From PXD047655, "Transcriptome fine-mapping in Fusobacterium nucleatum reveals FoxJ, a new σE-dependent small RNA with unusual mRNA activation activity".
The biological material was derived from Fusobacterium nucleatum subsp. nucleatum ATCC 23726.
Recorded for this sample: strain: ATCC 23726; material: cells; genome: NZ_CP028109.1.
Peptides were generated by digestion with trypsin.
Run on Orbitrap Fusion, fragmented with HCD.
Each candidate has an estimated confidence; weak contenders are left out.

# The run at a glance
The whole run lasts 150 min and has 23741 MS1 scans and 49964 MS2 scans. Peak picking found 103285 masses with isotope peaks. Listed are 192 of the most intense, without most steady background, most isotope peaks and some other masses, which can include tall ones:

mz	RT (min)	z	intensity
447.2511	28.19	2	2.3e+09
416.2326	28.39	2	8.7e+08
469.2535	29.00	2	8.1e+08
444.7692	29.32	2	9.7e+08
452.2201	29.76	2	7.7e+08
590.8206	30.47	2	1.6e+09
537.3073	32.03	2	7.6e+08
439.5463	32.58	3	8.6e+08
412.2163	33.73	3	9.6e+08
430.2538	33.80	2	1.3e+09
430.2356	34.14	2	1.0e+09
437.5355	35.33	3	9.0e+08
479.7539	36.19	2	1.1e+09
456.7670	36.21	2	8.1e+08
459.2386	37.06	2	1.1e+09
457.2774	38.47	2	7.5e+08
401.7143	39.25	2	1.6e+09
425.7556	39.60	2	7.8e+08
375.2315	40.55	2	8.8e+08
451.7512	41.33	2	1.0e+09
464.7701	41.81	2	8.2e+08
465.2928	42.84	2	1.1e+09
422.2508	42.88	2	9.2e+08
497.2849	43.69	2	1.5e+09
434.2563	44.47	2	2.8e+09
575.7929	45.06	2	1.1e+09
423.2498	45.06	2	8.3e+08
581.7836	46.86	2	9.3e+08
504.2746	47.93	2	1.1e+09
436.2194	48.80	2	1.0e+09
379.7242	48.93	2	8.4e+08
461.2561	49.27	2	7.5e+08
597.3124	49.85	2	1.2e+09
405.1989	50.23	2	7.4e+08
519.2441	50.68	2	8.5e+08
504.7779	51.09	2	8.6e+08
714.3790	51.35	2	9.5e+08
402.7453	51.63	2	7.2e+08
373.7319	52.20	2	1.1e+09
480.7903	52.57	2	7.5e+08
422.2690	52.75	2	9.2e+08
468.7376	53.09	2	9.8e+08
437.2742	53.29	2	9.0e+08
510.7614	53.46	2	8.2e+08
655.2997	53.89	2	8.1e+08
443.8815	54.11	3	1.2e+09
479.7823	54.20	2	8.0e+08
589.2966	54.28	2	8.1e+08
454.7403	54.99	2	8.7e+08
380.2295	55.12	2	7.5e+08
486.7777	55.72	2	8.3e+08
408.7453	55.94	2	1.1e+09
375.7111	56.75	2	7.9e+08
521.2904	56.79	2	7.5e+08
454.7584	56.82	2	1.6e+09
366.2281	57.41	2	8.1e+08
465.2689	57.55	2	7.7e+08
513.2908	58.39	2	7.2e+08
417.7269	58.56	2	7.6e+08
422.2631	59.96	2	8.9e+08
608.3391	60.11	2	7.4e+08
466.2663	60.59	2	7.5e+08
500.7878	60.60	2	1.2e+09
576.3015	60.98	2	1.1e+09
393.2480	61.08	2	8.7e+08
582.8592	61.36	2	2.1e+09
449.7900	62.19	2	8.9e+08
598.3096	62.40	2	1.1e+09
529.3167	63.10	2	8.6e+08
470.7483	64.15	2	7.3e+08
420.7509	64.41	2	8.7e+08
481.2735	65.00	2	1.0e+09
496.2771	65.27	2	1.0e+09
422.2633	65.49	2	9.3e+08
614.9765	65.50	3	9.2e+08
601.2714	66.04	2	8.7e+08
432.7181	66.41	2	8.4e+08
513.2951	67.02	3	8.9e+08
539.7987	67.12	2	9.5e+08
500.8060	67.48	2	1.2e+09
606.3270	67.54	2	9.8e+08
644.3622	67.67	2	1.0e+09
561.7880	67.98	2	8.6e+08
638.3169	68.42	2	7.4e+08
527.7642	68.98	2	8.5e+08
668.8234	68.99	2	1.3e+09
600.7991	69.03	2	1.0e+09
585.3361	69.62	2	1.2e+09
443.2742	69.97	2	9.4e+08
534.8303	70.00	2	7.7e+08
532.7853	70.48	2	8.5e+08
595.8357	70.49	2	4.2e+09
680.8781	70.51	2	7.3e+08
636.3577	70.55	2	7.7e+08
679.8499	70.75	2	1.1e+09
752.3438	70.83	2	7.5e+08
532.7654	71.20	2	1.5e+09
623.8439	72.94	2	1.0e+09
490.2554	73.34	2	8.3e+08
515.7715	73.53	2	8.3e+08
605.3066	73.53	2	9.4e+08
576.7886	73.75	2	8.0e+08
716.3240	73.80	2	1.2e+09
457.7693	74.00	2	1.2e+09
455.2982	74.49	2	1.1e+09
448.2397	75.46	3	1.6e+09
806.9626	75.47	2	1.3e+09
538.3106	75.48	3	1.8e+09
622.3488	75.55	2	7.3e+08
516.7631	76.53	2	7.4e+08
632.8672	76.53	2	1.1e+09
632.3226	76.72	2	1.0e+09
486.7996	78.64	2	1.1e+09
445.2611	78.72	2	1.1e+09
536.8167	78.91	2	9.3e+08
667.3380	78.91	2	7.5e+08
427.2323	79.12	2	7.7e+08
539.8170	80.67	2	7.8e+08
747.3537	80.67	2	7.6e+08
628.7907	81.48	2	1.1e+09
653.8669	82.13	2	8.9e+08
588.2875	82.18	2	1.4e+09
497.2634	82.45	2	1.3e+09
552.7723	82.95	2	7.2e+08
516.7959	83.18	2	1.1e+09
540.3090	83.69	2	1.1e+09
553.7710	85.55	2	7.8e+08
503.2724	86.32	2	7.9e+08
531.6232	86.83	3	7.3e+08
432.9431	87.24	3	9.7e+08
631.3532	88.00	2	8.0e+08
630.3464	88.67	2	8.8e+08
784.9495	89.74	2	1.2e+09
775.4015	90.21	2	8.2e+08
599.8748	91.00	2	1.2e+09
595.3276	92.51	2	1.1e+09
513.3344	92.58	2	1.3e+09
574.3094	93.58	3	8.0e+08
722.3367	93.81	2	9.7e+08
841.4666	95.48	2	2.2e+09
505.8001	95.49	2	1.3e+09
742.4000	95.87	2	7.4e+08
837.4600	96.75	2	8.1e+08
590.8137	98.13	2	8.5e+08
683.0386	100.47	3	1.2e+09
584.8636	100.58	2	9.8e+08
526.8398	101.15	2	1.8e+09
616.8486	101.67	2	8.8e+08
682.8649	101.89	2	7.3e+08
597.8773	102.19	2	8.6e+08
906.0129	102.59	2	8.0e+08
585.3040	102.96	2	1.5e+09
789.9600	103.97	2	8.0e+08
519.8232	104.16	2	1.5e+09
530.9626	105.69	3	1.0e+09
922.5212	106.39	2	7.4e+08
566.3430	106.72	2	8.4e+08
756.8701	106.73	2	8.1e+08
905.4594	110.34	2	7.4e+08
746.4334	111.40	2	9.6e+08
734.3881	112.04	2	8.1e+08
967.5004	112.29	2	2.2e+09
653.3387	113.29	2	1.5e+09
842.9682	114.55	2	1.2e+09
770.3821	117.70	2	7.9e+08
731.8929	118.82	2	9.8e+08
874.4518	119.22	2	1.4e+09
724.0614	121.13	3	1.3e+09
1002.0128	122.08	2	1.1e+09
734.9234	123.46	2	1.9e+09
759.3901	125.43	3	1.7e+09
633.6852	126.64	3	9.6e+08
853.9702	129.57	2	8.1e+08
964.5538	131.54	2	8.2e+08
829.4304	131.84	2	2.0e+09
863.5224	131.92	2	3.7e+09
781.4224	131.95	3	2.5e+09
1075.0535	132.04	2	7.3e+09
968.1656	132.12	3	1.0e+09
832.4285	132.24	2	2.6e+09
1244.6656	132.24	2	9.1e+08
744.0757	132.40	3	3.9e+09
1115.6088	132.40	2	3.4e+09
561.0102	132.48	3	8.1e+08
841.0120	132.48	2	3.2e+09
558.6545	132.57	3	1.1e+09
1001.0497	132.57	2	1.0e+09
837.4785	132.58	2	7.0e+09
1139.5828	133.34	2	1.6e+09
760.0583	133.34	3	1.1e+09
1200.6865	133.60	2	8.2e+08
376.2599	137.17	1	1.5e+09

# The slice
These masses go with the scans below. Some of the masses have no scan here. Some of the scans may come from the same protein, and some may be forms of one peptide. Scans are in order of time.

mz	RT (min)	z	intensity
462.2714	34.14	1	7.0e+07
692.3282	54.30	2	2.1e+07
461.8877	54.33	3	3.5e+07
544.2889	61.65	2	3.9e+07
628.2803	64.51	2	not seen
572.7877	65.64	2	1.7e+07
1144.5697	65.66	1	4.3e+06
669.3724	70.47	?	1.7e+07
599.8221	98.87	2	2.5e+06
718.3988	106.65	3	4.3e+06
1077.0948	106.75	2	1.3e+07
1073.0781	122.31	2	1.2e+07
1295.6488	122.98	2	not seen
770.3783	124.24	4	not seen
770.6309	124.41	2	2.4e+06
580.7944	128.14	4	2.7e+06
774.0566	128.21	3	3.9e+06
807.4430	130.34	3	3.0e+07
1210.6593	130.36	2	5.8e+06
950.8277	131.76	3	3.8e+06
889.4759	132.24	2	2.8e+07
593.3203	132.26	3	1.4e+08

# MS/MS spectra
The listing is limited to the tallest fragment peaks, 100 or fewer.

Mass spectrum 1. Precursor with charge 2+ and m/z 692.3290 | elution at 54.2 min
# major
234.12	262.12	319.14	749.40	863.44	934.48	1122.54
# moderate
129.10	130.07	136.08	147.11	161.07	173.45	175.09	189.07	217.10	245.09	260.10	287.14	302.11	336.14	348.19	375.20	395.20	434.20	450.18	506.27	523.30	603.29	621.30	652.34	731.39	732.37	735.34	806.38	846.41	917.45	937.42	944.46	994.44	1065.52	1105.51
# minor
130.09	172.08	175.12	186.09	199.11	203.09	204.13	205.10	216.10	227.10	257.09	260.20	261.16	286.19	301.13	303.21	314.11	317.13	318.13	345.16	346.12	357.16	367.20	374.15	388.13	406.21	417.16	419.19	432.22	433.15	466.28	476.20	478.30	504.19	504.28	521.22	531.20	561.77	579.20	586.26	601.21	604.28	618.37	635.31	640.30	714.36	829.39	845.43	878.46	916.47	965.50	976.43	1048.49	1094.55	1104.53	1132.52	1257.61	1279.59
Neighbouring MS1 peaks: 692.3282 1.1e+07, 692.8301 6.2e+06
Call: NFGMANPEGYRK
Posterior probability: 0.99
Other candidates: n/a
Protein: Acetyl-coenzyme A carboxylase carboxyl transferase subunit alpha (accA, Q8RG99)
Interpreted peaks: 129.10 y1-H2O; 130.09 y1-NH3; 136.08 imm(Y); 147.11 y1; 161.07 internal GM-CO; 186.09 internal AN; 189.07 internal GM; 199.11 internal PE-CO; 203.09 internal MA; 205.10 internal FG; 227.10 internal PE; 234.12 a2; 245.09 b2-NH3; 260.10 internal GMA; 262.12 b2; 286.19 y2-NH3; 301.13 b3-H2O; 302.11 b3-NH3; 303.21 y2; 317.13 internal MAN; 319.14 b3; 336.14 internal FGM; 374.15 internal GMAN; 375.20 y6++; 432.22 y7++; 433.15 b4-NH3; 450.18 b4; 466.28 y3; 504.19 b5-NH3; 506.27 y4-NH3; 521.22 b5; 523.30 y4; 561.77 y10++; 603.29 internal PEGYR; 635.31 y11++; 652.34 y5; 731.39 y6-H2O; 732.37 y6-NH3; 749.40 y6; 845.43 y7-H2O; 846.41 y7-NH3; 863.44 y7; 916.47 y8-H2O; 917.45 y8-NH3; 934.48 y8; 1048.49 y9-NH3; 1065.52 y9; 1104.53 y10-H2O; 1105.51 y10-NH3; 1122.54 y10

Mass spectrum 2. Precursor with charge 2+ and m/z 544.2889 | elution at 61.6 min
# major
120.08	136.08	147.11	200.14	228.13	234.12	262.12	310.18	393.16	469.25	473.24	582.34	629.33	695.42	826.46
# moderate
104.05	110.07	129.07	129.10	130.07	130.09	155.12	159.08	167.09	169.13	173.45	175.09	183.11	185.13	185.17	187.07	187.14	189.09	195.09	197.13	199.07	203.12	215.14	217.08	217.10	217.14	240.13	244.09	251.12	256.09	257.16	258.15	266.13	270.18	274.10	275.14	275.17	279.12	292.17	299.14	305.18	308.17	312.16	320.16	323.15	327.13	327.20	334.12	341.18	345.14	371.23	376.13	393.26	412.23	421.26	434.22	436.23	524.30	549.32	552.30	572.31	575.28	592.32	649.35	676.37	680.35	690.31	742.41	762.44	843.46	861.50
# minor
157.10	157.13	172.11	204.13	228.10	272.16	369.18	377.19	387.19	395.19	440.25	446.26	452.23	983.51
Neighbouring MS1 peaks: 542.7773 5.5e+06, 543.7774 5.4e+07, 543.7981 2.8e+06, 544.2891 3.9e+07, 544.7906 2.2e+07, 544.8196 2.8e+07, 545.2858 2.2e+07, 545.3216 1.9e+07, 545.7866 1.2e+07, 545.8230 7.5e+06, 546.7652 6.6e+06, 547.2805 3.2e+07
Call: NFMIIGHQK
Posterior probability: 0.99
Other candidates: n/a
Protein: Acetyl-coenzyme A carboxylase carboxyl transferase subunit alpha (accA, Q8RG99)
Interpreted peaks: 104.05 imm(M); 110.07 imm(H); 120.08 imm(F); 129.10 y1-H2O; 130.09 y1-NH3; 147.11 y1; 234.12 a2; 257.16 y2-H2O; 258.15 y2-NH3; 262.12 b2; 275.17 y2; 308.17 internal IGH; 323.15 internal GHQ; 376.13 b3-NH3; 393.16 b3; 412.23 y3; 421.26 internal IIGH; 436.23 internal IGHQ; 452.23 y4-NH3; 469.25 y4; 582.34 y5; 695.42 y6; 826.46 y7
Probable co-eluting peptide: NIVIGTSVTGK, 2+, precursor 544.82. Ions: 204.13 y2; 228.13 b2; 305.18 y3; 327.20 b3; 649.35 y7; 762.44 y8; 861.50 y9

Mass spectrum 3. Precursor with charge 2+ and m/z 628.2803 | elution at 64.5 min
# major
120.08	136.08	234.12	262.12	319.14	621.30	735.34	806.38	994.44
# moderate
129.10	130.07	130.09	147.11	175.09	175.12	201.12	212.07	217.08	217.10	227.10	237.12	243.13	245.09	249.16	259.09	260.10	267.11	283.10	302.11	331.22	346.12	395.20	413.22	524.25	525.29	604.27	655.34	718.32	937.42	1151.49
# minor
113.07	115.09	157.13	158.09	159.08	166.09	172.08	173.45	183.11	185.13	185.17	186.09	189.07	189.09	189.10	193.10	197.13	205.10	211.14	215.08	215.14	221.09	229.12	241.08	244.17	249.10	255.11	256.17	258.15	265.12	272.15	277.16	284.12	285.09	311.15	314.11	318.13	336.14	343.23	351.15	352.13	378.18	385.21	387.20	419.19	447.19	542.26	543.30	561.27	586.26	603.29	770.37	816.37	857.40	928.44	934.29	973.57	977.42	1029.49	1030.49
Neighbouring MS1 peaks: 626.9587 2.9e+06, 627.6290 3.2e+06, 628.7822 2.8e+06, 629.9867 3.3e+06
Relative to scan 1, the neutral mass is about 128.10 Da lighter. Recurring here: that scan's b2 and b3. Moved by the same mass, divided by the ion's charge: that scan's y2 to 175.12 (y1 here), y4 to 395.20 (y3 here), y5 to 524.25 (y4 here), y6 to 621.30 (y5 here), y6++ to 311.15 (y5++ here).
Call: NFGMANPEGYR
Posterior probability: 0.99
Other candidates: n/a
Protein: Acetyl-coenzyme A carboxylase carboxyl transferase subunit alpha (accA, Q8RG99)
Interpreted peaks: 120.08 imm(F); 136.08 imm(Y); 158.09 y1-NH3; 175.12 y1; 186.09 internal AN; 189.07 internal GM; 193.10 internal GY-CO; 205.10 internal FG; 221.09 internal GY; 227.10 internal PE; 234.12 a2; 245.09 b2-NH3; 262.12 b2; 284.12 internal PEG; 302.11 b3-NH3; 311.15 y5++; 319.14 b3; 336.14 internal FGM; 378.18 y3-NH3; 395.20 y3; 447.19 internal PEGY; 524.25 y4; 603.29 y5-H2O; 604.27 y5-NH3; 621.30 y5; 718.32 y6-NH3; 735.34 y6; 806.38 y7; 937.42 y8; 977.42 y9-NH3; 994.44 y9

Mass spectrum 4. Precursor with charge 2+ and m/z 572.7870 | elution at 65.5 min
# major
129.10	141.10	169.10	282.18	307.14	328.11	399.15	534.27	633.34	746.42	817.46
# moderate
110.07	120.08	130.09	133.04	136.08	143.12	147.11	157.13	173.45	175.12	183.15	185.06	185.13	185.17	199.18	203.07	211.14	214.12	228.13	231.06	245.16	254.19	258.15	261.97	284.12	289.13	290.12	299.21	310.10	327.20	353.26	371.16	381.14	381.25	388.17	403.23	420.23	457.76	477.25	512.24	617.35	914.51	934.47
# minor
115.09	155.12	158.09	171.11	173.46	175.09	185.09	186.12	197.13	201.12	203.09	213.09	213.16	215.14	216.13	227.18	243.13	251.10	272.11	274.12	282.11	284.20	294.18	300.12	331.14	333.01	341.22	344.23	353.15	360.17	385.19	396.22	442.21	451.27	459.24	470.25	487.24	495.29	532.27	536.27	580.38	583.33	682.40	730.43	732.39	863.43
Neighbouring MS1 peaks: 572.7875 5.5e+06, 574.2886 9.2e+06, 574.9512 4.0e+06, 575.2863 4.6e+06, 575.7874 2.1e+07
Call: DDPAIVGGLC[Carbamidomethyl]K
Posterior probability: 0.99
Other candidates: n/a
Protein: Acetyl-coenzyme A carboxylase carboxyl transferase subunit alpha (accA, Q8RG99)
Interpreted peaks: 129.10 y1-H2O; 130.09 y1-NH3; 133.04 imm(C(cam)); 141.10 internal PA-CO; 143.12 internal GL-CO; 147.11 y1; 157.13 internal AI-CO; 169.10 internal PA; 171.11 internal GL; 185.09 internal DP-CO; 185.13 internal AI; 185.17 internal IV-CO; 203.07 a2; 213.09 internal DP; 213.16 internal IV; 214.12 internal VGG; 228.13 internal GGL; 231.06 b2; 274.12 internal LC[Carbamidomethyl]; 282.18 internal PAI; 284.12 internal DPA; 284.20 internal AIV; 289.13 y2-H2O; 290.12 y2-NH3; 300.12 a3; 307.14 y2; 310.10 b3-H2O; 327.20 internal IVGG; 328.11 b3; 331.14 internal GLC[Carbamidomethyl]; 341.22 internal AIVG; 371.16 a4; 381.14 b4-H2O; 381.25 internal PAIV; 388.17 internal GGLC[Carbamidomethyl]; 399.15 b4; 420.23 y3; 457.76 y9++; 459.24 y4-H2O; 477.25 y4; 495.29 internal PAIVGG; 512.24 b5; 534.27 y5; 633.34 y6; 746.42 y7; 817.46 y8; 914.51 y9

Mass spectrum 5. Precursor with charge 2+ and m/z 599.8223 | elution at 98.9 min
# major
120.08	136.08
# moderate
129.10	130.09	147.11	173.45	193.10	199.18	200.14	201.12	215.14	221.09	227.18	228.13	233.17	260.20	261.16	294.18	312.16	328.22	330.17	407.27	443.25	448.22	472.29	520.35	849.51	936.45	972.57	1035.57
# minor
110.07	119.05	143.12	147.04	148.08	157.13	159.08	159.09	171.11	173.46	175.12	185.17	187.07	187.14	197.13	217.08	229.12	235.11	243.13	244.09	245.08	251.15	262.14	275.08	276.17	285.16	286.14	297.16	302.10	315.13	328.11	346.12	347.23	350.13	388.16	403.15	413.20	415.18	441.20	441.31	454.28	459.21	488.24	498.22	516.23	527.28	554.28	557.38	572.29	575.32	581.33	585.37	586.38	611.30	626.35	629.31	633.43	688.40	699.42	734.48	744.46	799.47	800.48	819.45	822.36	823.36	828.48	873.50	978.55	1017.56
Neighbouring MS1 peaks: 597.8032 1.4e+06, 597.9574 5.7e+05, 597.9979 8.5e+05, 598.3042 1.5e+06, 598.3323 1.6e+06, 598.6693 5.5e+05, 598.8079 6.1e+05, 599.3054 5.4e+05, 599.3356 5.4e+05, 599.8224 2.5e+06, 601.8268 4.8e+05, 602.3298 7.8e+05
Call: YGEDTILLFK
Posterior probability: 0.99
Other candidates: n/a
Protein: Methyltransferase domain protein (HMPREF0397_1583, D5REE8)
Interpreted peaks: 120.08 imm(F); 129.10 y1-H2O; 130.09 y1-NH3; 136.08 imm(Y); 147.11 y1; 159.08 internal GE-CO; 187.07 internal GE; 187.14 internal TI-CO; 193.10 a2; 197.13 internal TI-H2O; 199.18 internal IL-CO; 215.14 internal TI; 217.08 internal DT; 221.09 b2; 227.18 internal IL; 233.17 internal LF-CO; 245.08 internal ED; 261.16 internal LF; 276.17 y2-H2O; 294.18 y2; 302.10 internal GED; 312.16 internal DTI-H2O; 328.11 internal EDT-H2O; 328.22 internal TIL; 330.17 internal DTI; 346.12 internal EDT; 350.13 b3; 403.15 internal GEDT; 407.27 y3; 441.31 internal TILL; 443.25 internal DTIL; 459.21 internal EDTI; 520.35 y4; 633.43 y5; 734.48 y6; 849.51 y7; 978.55 y8; 1017.56 y9-H2O; 1035.57 y9

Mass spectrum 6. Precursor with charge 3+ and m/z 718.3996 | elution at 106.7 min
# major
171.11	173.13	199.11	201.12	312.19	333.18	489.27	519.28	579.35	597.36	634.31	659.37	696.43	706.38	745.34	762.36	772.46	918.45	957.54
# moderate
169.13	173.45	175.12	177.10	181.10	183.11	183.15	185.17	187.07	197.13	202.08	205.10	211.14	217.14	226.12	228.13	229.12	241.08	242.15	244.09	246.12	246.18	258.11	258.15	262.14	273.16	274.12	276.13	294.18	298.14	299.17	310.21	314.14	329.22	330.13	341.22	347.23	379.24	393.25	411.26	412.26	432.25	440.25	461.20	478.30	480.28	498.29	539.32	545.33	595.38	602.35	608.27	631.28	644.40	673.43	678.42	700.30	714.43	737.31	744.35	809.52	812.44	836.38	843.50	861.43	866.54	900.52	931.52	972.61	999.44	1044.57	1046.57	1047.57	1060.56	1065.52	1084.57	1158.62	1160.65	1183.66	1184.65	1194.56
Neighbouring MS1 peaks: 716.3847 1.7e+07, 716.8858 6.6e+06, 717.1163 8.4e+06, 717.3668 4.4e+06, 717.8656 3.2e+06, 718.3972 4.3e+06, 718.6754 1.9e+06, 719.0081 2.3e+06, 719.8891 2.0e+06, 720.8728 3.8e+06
Call: TPIVSVVIGEGGSGGALGLGVADK
Posterior probability: 0.99
Other candidates: n/a
Protein: a variant or close relative of Acetyl-coenzyme A carboxylase carboxyl transferase subunit alpha (accA, Q8RG99)
Interpreted peaks: 171.11 a2; 181.10 b2-H2O; 199.11 b2; 202.08 internal GGS; 228.13 internal GLG; 242.15 internal GAL; 244.09 internal GEG; 262.14 y2; 294.18 b3-H2O; 299.17 internal GGAL; 310.21 internal PIV; 312.19 b3; 333.18 y3; 341.22 internal LGLG; 393.25 b4-H2O; 411.26 b4; 432.25 y4; 480.28 b5-H2O; 489.27 y5; 498.29 b5; 579.35 b6-H2O; 595.38 internal PIVSVV; 597.36 b6; 602.35 y6; 659.37 y7; 678.42 b7-H2O; 696.43 b7; 772.46 y8; 809.52 b8; 843.50 y9; 866.54 b9; 900.52 y10; 957.54 y11; 1044.57 y12; 1084.57 y13-NH3; 1158.62 y14
Probable co-eluting peptide: DSNKYEVYMLPTLQVSYKPTDFVK, 4+, precursor 717.12. Ions: 246.18 y2; 608.27 b5; 706.38 y6; 737.31 b6; 836.38 b7; 999.44 b8

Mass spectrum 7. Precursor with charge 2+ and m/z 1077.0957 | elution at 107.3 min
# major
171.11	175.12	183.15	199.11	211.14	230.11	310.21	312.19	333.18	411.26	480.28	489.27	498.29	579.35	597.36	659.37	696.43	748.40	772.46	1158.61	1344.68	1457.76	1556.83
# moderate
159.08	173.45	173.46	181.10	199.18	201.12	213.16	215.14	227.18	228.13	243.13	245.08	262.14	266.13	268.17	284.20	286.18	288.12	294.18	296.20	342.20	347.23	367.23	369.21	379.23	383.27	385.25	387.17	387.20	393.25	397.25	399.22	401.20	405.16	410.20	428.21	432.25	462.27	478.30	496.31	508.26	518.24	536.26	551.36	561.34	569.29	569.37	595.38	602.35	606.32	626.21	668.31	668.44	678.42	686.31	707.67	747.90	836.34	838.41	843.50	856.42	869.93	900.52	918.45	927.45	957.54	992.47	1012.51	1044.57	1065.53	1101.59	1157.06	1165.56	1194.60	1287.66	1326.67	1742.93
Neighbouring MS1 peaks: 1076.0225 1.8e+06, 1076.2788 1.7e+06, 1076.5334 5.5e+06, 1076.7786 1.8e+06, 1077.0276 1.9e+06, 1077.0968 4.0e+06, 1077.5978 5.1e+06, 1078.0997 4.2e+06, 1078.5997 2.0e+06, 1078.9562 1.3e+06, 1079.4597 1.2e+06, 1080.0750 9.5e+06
The same neutral mass as scan 6, at another charge. Recurring here: scan 6's y6, y7, y8, y9, y10, y11, y12 and y14.
Call: TPIVSVVIGEGGSGGALGLGVADK
Posterior probability: 0.99
Other candidates: n/a
Protein: a variant or close relative of Acetyl-coenzyme A carboxylase carboxyl transferase subunit alpha (accA, Q8RG99)
Interpreted peaks: 171.11 a2; 181.10 b2-H2O; 183.15 internal PI-CO; 199.11 b2; 211.14 internal PI; 213.16 internal IV; 228.13 internal GLG; 262.14 y2; 268.17 internal VSV-H2O; 284.20 a3; 286.18 internal VSV; 294.18 b3-H2O; 310.21 internal PIV; 312.19 b3; 333.18 y3; 383.27 a4; 385.25 internal VSVV; 393.25 b4-H2O; 397.25 internal PIVS; 399.22 internal VIGE; 411.26 b4; 432.25 y4; 480.28 b5-H2O; 489.27 y5; 496.31 internal PIVSV; 498.29 b5; 569.37 a6; 579.35 b6-H2O; 595.38 internal PIVSVV; 597.36 b6; 602.35 y6; 659.37 y7; 668.44 a7; 678.42 b7-H2O; 696.43 b7; 772.46 y8; 843.50 y9; 900.52 y10; 957.54 y11; 1044.57 y12; 1101.59 y13; 1158.61 y14; 1287.66 y15; 1326.67 y16-H2O; 1344.68 y16; 1457.76 y17; 1556.83 y18; 1742.93 y20

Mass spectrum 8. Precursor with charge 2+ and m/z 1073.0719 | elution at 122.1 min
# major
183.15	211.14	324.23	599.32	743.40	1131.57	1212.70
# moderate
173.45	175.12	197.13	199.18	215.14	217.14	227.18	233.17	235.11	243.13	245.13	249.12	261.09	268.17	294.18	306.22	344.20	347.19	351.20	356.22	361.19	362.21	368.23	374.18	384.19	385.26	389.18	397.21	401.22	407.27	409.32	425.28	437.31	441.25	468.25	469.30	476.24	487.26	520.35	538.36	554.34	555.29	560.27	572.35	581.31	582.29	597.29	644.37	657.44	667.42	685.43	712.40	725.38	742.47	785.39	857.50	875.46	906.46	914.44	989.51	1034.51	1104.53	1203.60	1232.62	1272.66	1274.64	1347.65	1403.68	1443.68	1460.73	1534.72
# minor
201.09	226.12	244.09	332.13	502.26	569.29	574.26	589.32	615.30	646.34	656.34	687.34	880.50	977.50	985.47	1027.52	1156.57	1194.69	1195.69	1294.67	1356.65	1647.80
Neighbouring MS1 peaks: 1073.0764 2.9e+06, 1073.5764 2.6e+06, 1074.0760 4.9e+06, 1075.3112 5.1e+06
Call: LPILTFIDTPGAYPGLEAEK
Posterior probability: 0.90
Other candidates: n/a
Protein: Acetyl-coenzyme A carboxylase carboxyl transferase subunit alpha (accA, Q8RG99)
Interpreted peaks: 183.15 a2; 211.14 b2; 226.12 internal PGA; 268.17 internal PGL; 306.22 b3-H2O; 324.23 b3; 344.20 internal LTF-H2O; 347.19 y3; 362.21 internal LTF; 389.18 internal PGAY; 397.21 internal PGLE; 409.32 a4; 425.28 internal PILT; 437.31 b4; 468.25 internal PGLEA; 476.24 y4; 520.35 b5-H2O; 538.36 b5; 572.35 internal PILTF; 589.32 y5; 597.29 internal PGLEAE; 646.34 y6; 657.44 a6; 667.42 b6-H2O; 685.43 b6; 725.38 y7-H2O; 743.40 y7; 906.46 y8; 977.50 y9; 1034.51 y10; 1131.57 y11; 1232.62 y12; 1347.65 y13; 1460.73 y14

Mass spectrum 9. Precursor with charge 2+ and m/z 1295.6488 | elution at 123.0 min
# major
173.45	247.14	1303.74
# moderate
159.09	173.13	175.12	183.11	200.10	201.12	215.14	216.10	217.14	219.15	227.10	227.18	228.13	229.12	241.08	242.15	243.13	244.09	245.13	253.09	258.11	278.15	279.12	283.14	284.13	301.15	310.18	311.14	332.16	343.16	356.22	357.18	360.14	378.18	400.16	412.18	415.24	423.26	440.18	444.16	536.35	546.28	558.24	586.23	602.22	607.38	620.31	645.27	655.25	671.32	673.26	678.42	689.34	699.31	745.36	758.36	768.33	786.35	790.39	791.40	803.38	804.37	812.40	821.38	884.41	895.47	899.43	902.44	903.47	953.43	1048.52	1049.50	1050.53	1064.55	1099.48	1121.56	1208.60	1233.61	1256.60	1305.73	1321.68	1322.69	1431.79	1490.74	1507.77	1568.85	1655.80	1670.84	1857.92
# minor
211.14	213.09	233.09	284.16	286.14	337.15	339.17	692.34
Call: VFMLENSVYSVISPEGC[Carbamidomethyl]AAILYK
Posterior probability: 0.99
Other candidates: n/a
Protein: Acetyl-coenzyme A carboxylase carboxyl transferase subunit alpha (accA, Q8RG99)
Interpreted peaks: 219.15 a2; 247.14 b2; 283.14 internal NSV-H2O; 284.13 internal PEG; 301.15 internal NSV; 310.18 y2; 339.17 internal LEN-H2O; 357.18 internal LEN; 360.14 internal GC[Carbamidomethyl]AA; 378.18 b3; 423.26 y3; 444.16 internal PEGC[Carbamidomethyl]; 536.35 y4; 586.23 internal PEGC[Carbamidomethyl]AA; 607.38 y5; 620.31 b5; 678.42 y6; 803.38 b7-H2O; 804.37 b7-NH3; 821.38 b7; 895.47 y8; 902.44 b8-H2O; 1050.53 y19++; 1121.56 y10; 1208.60 y11; 1321.68 y12; 1322.69 y12 isotope; 1490.74 y14-NH3; 1507.77 y14; 1670.84 y15

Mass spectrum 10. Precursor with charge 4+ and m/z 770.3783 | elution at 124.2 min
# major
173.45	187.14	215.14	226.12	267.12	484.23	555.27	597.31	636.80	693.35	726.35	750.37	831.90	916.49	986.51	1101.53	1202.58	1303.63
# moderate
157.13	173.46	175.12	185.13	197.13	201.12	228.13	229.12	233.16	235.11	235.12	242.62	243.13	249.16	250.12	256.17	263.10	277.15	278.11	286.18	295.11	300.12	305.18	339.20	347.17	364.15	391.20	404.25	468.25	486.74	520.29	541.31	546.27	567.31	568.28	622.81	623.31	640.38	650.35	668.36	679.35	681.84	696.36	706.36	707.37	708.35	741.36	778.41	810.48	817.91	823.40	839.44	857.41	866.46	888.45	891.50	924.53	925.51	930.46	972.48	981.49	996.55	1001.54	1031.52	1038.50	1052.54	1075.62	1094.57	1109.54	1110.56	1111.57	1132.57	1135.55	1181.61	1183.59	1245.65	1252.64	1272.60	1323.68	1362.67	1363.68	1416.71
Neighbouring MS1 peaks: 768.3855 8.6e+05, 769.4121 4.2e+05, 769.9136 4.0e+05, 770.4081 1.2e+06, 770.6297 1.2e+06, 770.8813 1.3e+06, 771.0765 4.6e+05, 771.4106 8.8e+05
Call: HPERPYTLDYINYITTDFIELHGDR
Posterior probability: 0.99
Other candidates: n/a
Protein: Acetyl-coenzyme A carboxylase carboxyl transferase subunit alpha (accA, Q8RG99)
Interpreted peaks: 175.12 y1; 187.14 internal TL-CO; 197.13 internal TL-H2O; 201.12 internal LD-CO; 215.14 internal TL; 228.13 internal IN; 229.12 internal LD; 235.11 internal DF-CO; 235.12 b2; 242.62 y4++; 243.13 internal IE; 249.16 internal YI-CO; 250.12 internal NY-CO; 263.10 internal DF; 277.15 internal YI; 278.11 internal NY; 347.17 y3; 364.15 internal TDF; 391.20 internal YIN; 484.23 y4; 546.27 b9-H2O++; 555.27 b9++; 597.31 y5; 636.80 b10++; 693.35 b11++; 708.35 y6-H2O; 726.35 y6; 741.36 b12-H2O++; 750.37 b12++; 831.90 b13++; 839.44 y7; 930.46 b23+++; 986.51 y8; 1101.53 y9; 1109.54 b9; 1202.58 y10; 1272.60 b10; 1303.63 y11; 1416.71 y12

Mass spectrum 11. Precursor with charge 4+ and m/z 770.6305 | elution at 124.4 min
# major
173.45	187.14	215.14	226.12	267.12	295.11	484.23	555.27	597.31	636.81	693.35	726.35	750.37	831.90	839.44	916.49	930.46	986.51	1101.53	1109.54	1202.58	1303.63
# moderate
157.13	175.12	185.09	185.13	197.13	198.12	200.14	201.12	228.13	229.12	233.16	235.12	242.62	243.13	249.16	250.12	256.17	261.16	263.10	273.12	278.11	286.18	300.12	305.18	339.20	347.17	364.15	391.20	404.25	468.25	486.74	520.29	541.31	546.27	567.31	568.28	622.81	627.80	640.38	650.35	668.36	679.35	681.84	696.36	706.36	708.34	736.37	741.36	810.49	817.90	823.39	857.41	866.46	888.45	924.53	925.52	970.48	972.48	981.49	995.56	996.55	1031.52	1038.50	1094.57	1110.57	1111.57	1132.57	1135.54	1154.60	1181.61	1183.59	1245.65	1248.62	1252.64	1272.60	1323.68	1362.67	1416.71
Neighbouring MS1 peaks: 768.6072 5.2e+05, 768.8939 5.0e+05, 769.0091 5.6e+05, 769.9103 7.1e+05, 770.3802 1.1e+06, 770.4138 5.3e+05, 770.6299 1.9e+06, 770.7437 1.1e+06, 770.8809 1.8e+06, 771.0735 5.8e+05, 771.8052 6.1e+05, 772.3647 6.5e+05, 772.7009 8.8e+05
Call: HPERPYTLDYINYITTDFIELHGDR with an M+1 precursor
Posterior probability: 0.99
Other candidates: n/a
Protein: Acetyl-coenzyme A carboxylase carboxyl transferase subunit alpha (accA, Q8RG99)
Interpreted peaks: 175.12 y1; 187.14 internal TL-CO; 197.13 internal TL-H2O; 200.14 internal IN-CO; 201.12 internal LD-CO; 215.14 internal TL; 228.13 internal IN; 229.12 internal LD; 233.16 internal FI-CO; 235.12 b2; 242.62 y4++; 243.13 internal IE; 250.12 internal NY-CO; 261.16 internal FI; 263.10 internal DF; 273.12 y2-NH3; 278.11 internal NY; 347.17 y3; 364.15 internal TDF; 391.20 internal YIN; 484.23 y4; 546.27 b9-H2O++; 555.27 b9++; 597.31 y5; 627.80 b10-H2O++; 636.81 b10++; 693.35 b11++; 708.34 y6-H2O; 726.35 y6; 741.36 b12-H2O++; 750.37 b12++; 823.39 b13-NH3++; 831.90 b13++; 839.44 y7; 930.46 b23+++; 986.51 y8; 1101.53 y9; 1109.54 b9; 1202.58 y10; 1272.60 b10; 1303.63 y11; 1416.71 y12

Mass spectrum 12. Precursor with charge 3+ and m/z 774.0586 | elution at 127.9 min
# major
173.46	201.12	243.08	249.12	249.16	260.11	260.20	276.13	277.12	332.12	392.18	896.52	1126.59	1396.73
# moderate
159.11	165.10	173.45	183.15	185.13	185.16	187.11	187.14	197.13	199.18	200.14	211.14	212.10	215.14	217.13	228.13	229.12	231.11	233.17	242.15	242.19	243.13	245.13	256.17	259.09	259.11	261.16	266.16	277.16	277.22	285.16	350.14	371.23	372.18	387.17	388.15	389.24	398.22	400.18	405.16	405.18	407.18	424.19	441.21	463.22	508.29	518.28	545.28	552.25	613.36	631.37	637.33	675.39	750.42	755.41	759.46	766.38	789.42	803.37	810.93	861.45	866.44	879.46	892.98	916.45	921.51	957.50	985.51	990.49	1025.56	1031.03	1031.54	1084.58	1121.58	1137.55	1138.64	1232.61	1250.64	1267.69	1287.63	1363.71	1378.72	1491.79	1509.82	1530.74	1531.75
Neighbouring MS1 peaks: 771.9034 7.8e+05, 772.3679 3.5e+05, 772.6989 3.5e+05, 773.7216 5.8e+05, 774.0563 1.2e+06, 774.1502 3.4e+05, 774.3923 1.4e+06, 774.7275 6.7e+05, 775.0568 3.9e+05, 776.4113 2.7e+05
Call: MQFEFQIEELEHKIEELK
Posterior probability: 0.99
Other candidates: n/a
Protein: Acetyl-coenzyme A carboxylase carboxyl transferase subunit alpha (accA, Q8RG99)
Interpreted peaks: 242.19 y2-H2O; 243.08 b2-NH3; 260.11 b2; 260.20 y2; 371.23 y3-H2O; 372.18 internal IEE; 387.17 internal QFE-H2O; 389.24 y3; 405.18 internal QFE; 407.18 b3; 424.19 internal FEF; 508.29 internal LEHK; 518.28 y4; 552.25 internal QFEF; 613.36 y5-H2O; 631.37 y5; 755.41 y12++; 759.46 y6; 810.93 y13-NH3++; 892.98 y14++; 896.52 y7; 957.50 y15++; 1025.56 y8; 1031.03 y16++; 1031.54 y16++ isotope; 1138.64 y9; 1267.69 y10; 1378.72 y11-H2O; 1396.73 y11; 1509.82 y12
Probable co-eluting peptide: YLDIGNLPFC[Carbamidomethyl]PLIEEFHNK, 3+, precursor 773.72. Ions: 261.16 y2; 277.16 b2; 392.18 b3; 398.22 y3; 545.28 y4; 789.42 b7; 803.37 y6; 916.45 y7; 1126.59 y9; 1530.74 y12

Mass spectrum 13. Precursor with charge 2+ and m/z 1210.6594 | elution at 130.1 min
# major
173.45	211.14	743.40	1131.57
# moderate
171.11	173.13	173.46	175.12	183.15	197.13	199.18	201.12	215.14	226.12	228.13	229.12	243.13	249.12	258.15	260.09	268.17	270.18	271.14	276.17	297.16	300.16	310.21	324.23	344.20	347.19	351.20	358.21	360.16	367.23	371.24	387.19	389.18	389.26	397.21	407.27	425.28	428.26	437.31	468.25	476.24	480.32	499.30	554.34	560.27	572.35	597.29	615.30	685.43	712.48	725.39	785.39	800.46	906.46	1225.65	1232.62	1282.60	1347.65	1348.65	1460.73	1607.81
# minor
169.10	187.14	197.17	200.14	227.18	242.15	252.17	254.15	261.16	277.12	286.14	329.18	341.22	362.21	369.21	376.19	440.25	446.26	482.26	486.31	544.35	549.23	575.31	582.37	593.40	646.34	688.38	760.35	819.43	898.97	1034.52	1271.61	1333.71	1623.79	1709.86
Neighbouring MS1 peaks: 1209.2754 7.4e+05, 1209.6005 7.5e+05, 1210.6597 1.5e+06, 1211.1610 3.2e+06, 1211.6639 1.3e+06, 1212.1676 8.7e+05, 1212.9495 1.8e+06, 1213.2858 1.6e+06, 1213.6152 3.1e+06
Compared with scan 8, the neutral mass is about 275.18 Da heavier. Shared peaks include scan 8's y6, y7, y8, y10, y11, y12, y13 and y14. Shifted by that mass: that scan's b2 to 486.31 (b4 here), b4 to 712.48 (b6 here).
Call: FKLPILTFIDTPGAYPGLEAEK
Posterior probability: 0.99
Other candidates: n/a
Protein: Acetyl-coenzyme A carboxylase carboxyl transferase subunit alpha (accA, Q8RG99)
Interpreted peaks: 226.12 internal PGA; 258.15 y2-H2O; 268.17 internal PGL; 276.17 b2; 300.16 internal GLE; 324.23 internal LPI; 329.18 y3-H2O; 344.20 internal LTF-H2O; 347.19 y3; 362.21 internal LTF; 371.24 b3-H2O; 376.19 internal FID; 389.18 internal PGAY; 389.26 b3; 397.21 internal PGLE; 425.28 internal PILT; 437.31 internal LPIL; 468.25 internal PGLEA; 476.24 y4; 486.31 b4; 572.35 internal PILTF; 582.37 b5-NH3; 597.29 internal PGLEAE; 646.34 y6; 685.43 internal PILTFI; 712.48 b6; 725.39 y7-H2O; 743.40 y7; 906.46 y8; 1034.52 y10; 1131.57 y11; 1232.62 y12; 1347.65 y13; 1348.65 y13 isotope; 1460.73 y14; 1607.81 y15

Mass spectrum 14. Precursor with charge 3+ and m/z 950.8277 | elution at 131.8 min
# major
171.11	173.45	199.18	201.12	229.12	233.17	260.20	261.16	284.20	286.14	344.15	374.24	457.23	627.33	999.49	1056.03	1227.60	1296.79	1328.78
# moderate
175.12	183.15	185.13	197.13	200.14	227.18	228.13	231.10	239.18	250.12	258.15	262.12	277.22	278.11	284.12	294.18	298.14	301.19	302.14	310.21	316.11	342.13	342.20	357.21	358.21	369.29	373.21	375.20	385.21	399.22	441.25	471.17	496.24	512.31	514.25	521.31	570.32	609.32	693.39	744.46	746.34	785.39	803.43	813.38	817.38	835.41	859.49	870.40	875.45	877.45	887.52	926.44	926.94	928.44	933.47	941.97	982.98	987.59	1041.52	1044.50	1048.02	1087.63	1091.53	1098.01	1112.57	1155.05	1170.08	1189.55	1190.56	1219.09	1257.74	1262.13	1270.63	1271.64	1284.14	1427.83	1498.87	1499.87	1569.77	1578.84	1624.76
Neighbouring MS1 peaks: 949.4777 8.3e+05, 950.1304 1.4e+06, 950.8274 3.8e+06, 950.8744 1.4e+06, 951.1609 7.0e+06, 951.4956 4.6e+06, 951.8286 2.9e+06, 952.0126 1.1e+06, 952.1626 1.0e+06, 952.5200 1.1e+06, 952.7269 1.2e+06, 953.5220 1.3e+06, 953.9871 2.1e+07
Call: IGLIDDIIDEALGGAHRGPEDTAFNLK
Posterior probability: 0.99
Other candidates: n/a
Protein: a variant or close relative of Acetyl-coenzyme A carboxylase carboxyl transferase subunit alpha (accA, Q8RG99)
Interpreted peaks: 171.11 b2; 228.13 internal LGG; 260.20 y2; 261.16 y4++; 284.12 internal GPE; 284.20 b3; 316.11 internal DEA; 342.13 internal PED; 342.20 internal LID; 344.15 internal IDD; 357.21 y3-NH3; 374.24 y3; 375.20 internal FNL; 399.22 internal GLID; 457.23 internal LIDD; 512.31 b5; 521.31 y4; 609.32 b6-H2O; 627.33 b6; 693.39 y6; 785.39 y15++; 877.45 y17++; 941.97 y18++; 999.49 y19++; 1056.03 y20++; 1091.53 y10; 1112.57 y21++; 1170.08 y22++; 1219.09 y23-NH3++; 1227.60 y23++; 1284.14 y24++; 1569.77 y15

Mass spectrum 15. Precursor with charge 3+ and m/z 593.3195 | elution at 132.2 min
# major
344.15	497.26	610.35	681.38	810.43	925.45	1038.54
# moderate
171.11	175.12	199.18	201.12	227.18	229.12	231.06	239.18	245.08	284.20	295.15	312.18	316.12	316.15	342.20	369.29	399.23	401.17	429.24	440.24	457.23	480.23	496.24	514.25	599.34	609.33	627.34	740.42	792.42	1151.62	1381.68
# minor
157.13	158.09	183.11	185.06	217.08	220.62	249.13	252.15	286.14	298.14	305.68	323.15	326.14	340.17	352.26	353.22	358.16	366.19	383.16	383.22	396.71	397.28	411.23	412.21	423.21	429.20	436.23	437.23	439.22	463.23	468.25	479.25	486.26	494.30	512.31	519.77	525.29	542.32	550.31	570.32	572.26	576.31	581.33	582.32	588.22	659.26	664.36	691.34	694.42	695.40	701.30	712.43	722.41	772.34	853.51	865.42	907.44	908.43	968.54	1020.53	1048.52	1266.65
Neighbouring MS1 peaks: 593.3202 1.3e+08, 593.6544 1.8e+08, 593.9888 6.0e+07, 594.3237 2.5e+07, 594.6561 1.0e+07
Compared with scan 14, this peptide measures about 1072.52 Da lighter. The peaks in common include that scan's b2, b3, b5 and b6. Moved by the same mass, divided by the ion's charge: scan 14's y15++ to 249.13 (y5++ here), y19++ to 463.23 (y9++ here), y20++ to 519.77 (y10++ here), y21++ to 576.31 (y11++ here), y23++ to 691.34 (y13++ here).
Call: IGLIDDIIDEALGGAHR
Posterior probability: 0.99
Other candidates: n/a
Protein: a variant or close relative of Acetyl-coenzyme A carboxylase carboxyl transferase subunit alpha (accA, Q8RG99)
Interpreted peaks: 158.09 y1-NH3; 171.11 b2; 175.12 y1; 199.18 internal LI-CO; 201.12 internal ID-CO; 217.08 internal DE-CO; 220.62 y4++; 227.18 internal LI; 229.12 internal ID; 231.06 internal DD; 245.08 internal DE; 249.13 y5++; 284.20 b3; 295.15 y2-NH3; 305.68 y6++; 312.18 y2; 316.12 internal DEA; 323.15 internal GGAH; 342.20 internal LID; 344.15 internal IDD; 358.16 internal IDE; 366.19 y3-NH3; 369.29 a4; 383.22 y3; 396.71 y8-H2O++; 397.28 b4; 399.23 internal GLID; 423.21 y4-NH3; 429.20 internal IDEA; 440.24 y4; 457.23 internal LIDD; 463.23 y9++; 480.23 y5-NH3; 494.30 b5-H2O; 497.26 y5; 512.31 b5; 519.77 y10++; 576.31 y11++; 599.34 a6; 609.33 b6-H2O; 610.35 y6; 627.34 b6; 664.36 y7-NH3; 681.38 y7; 691.34 y13++; 712.43 a7; 722.41 b7-H2O; 740.42 b7; 792.42 y8-H2O; 810.43 y8; 853.51 b8; 907.44 y9-H2O; 908.43 y9-NH3; 925.45 y9; 968.54 b9; 1020.53 y10-H2O; 1038.54 y10; 1151.62 y11; 1266.65 y12; 1381.68 y13

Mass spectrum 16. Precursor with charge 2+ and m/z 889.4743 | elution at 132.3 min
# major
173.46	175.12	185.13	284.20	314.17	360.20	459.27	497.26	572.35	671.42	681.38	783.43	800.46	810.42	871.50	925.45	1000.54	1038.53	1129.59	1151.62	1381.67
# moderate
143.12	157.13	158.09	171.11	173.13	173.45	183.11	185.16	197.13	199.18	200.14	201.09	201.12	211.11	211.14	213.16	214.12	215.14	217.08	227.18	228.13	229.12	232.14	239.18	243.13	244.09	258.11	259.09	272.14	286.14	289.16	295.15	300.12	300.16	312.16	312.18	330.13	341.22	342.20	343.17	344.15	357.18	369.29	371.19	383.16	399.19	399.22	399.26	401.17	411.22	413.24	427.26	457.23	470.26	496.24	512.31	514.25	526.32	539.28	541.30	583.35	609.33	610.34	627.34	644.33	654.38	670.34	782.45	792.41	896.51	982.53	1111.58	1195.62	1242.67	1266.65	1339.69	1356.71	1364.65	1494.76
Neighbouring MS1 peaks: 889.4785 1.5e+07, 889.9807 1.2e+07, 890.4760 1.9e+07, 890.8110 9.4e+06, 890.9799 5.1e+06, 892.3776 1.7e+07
The same neutral mass as scan 15, in a different charge state and at about the same time. Shared peaks include that scan's y6, y7, y8, y9, y10, y11, y12 and y13.
Call: IGLIDDIIDEALGGAHR
Posterior probability: 0.99
Other candidates: n/a
Protein: a variant or close relative of Acetyl-coenzyme A carboxylase carboxyl transferase subunit alpha (accA, Q8RG99)
Interpreted peaks: 143.12 a2; 158.09 y1-NH3; 171.11 b2; 175.12 y1; 228.13 internal LGG; 284.20 b3; 295.15 y2-NH3; 312.18 y2; 342.20 internal LID; 344.15 internal IDD; 371.19 internal EALG; 399.22 internal GLID; 457.23 internal LIDD; 497.26 y5; 512.31 b5; 609.33 b6-H2O; 610.34 y6; 627.34 b6; 681.38 y7; 792.41 y8-H2O; 810.42 y8; 925.45 y9; 1038.53 y10; 1151.62 y11; 1266.65 y12; 1364.65 y13-NH3; 1381.67 y13; 1494.76 y14
Probable co-eluting peptide: IAEIVQEISETVNLEEAEVIVAGGR, 3+, precursor 890.14. Ions: 185.13 b2; 232.14 y2; 289.16 y3; 314.17 b3; 360.20 y4; 427.26 b4; 459.27 y5; 526.32 b5; 572.35 y6; 654.38 b6; 671.42 y7; 783.43 b7; 800.46 y8; 871.50 y9; 896.51 b8; 1000.54 y10; 1129.59 y11; 1242.67 y12; 1356.71 y13

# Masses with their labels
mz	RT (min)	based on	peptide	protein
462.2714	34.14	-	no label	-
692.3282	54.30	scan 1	NFGMANPEGYRK	accA
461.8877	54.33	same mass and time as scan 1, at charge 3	NFGMANPEGYRK	accA
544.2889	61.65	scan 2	NFMIIGHQK	accA
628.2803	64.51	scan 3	NFGMANPEGYR	accA
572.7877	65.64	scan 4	DDPAIVGGLC[Carbamidomethyl]K	accA
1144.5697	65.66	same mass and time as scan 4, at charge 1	DDPAIVGGLC[Carbamidomethyl]K	accA
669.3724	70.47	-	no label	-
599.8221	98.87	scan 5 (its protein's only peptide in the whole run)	YGEDTILLFK	Methyltransferase domain protein (D5REE8) (rests on one peptide)
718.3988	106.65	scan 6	TPIVSVVIGEGGSGGALGLGVADK	a variant or close relative of accA
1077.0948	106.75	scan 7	TPIVSVVIGEGGSGGALGLGVADK	a variant or close relative of accA
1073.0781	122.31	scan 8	LPILTFIDTPGAYPGLEAEK	accA
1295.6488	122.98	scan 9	VFMLENSVYSVISPEGC[Carbamidomethyl]AAILYK	accA
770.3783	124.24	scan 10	HPERPYTLDYINYITTDFIELHGDR	accA
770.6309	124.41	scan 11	HPERPYTLDYINYITTDFIELHGDR with an M+1 precursor	accA
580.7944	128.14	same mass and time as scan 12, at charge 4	MQFEFQIEELEHKIEELK	accA
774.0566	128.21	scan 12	MQFEFQIEELEHKIEELK	accA
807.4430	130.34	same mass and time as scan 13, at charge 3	FKLPILTFIDTPGAYPGLEAEK	accA
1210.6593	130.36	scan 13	FKLPILTFIDTPGAYPGLEAEK	accA
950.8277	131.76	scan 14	IGLIDDIIDEALGGAHRGPEDTAFNLK	a variant or close relative of accA
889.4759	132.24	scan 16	IGLIDDIIDEALGGAHR	a variant or close relative of accA
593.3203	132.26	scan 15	IGLIDDIIDEALGGAHR	a variant or close relative of accA

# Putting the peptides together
- Scans 1, 2, 3, 4, 6, 7, 8, 9, 10, 11, 12, 13, 14, 15 and 16: 12 peptides of Acetyl-coenzyme A carboxylase carboxyl transferase subunit alpha (accA, Q8RG99) or of its close relatives.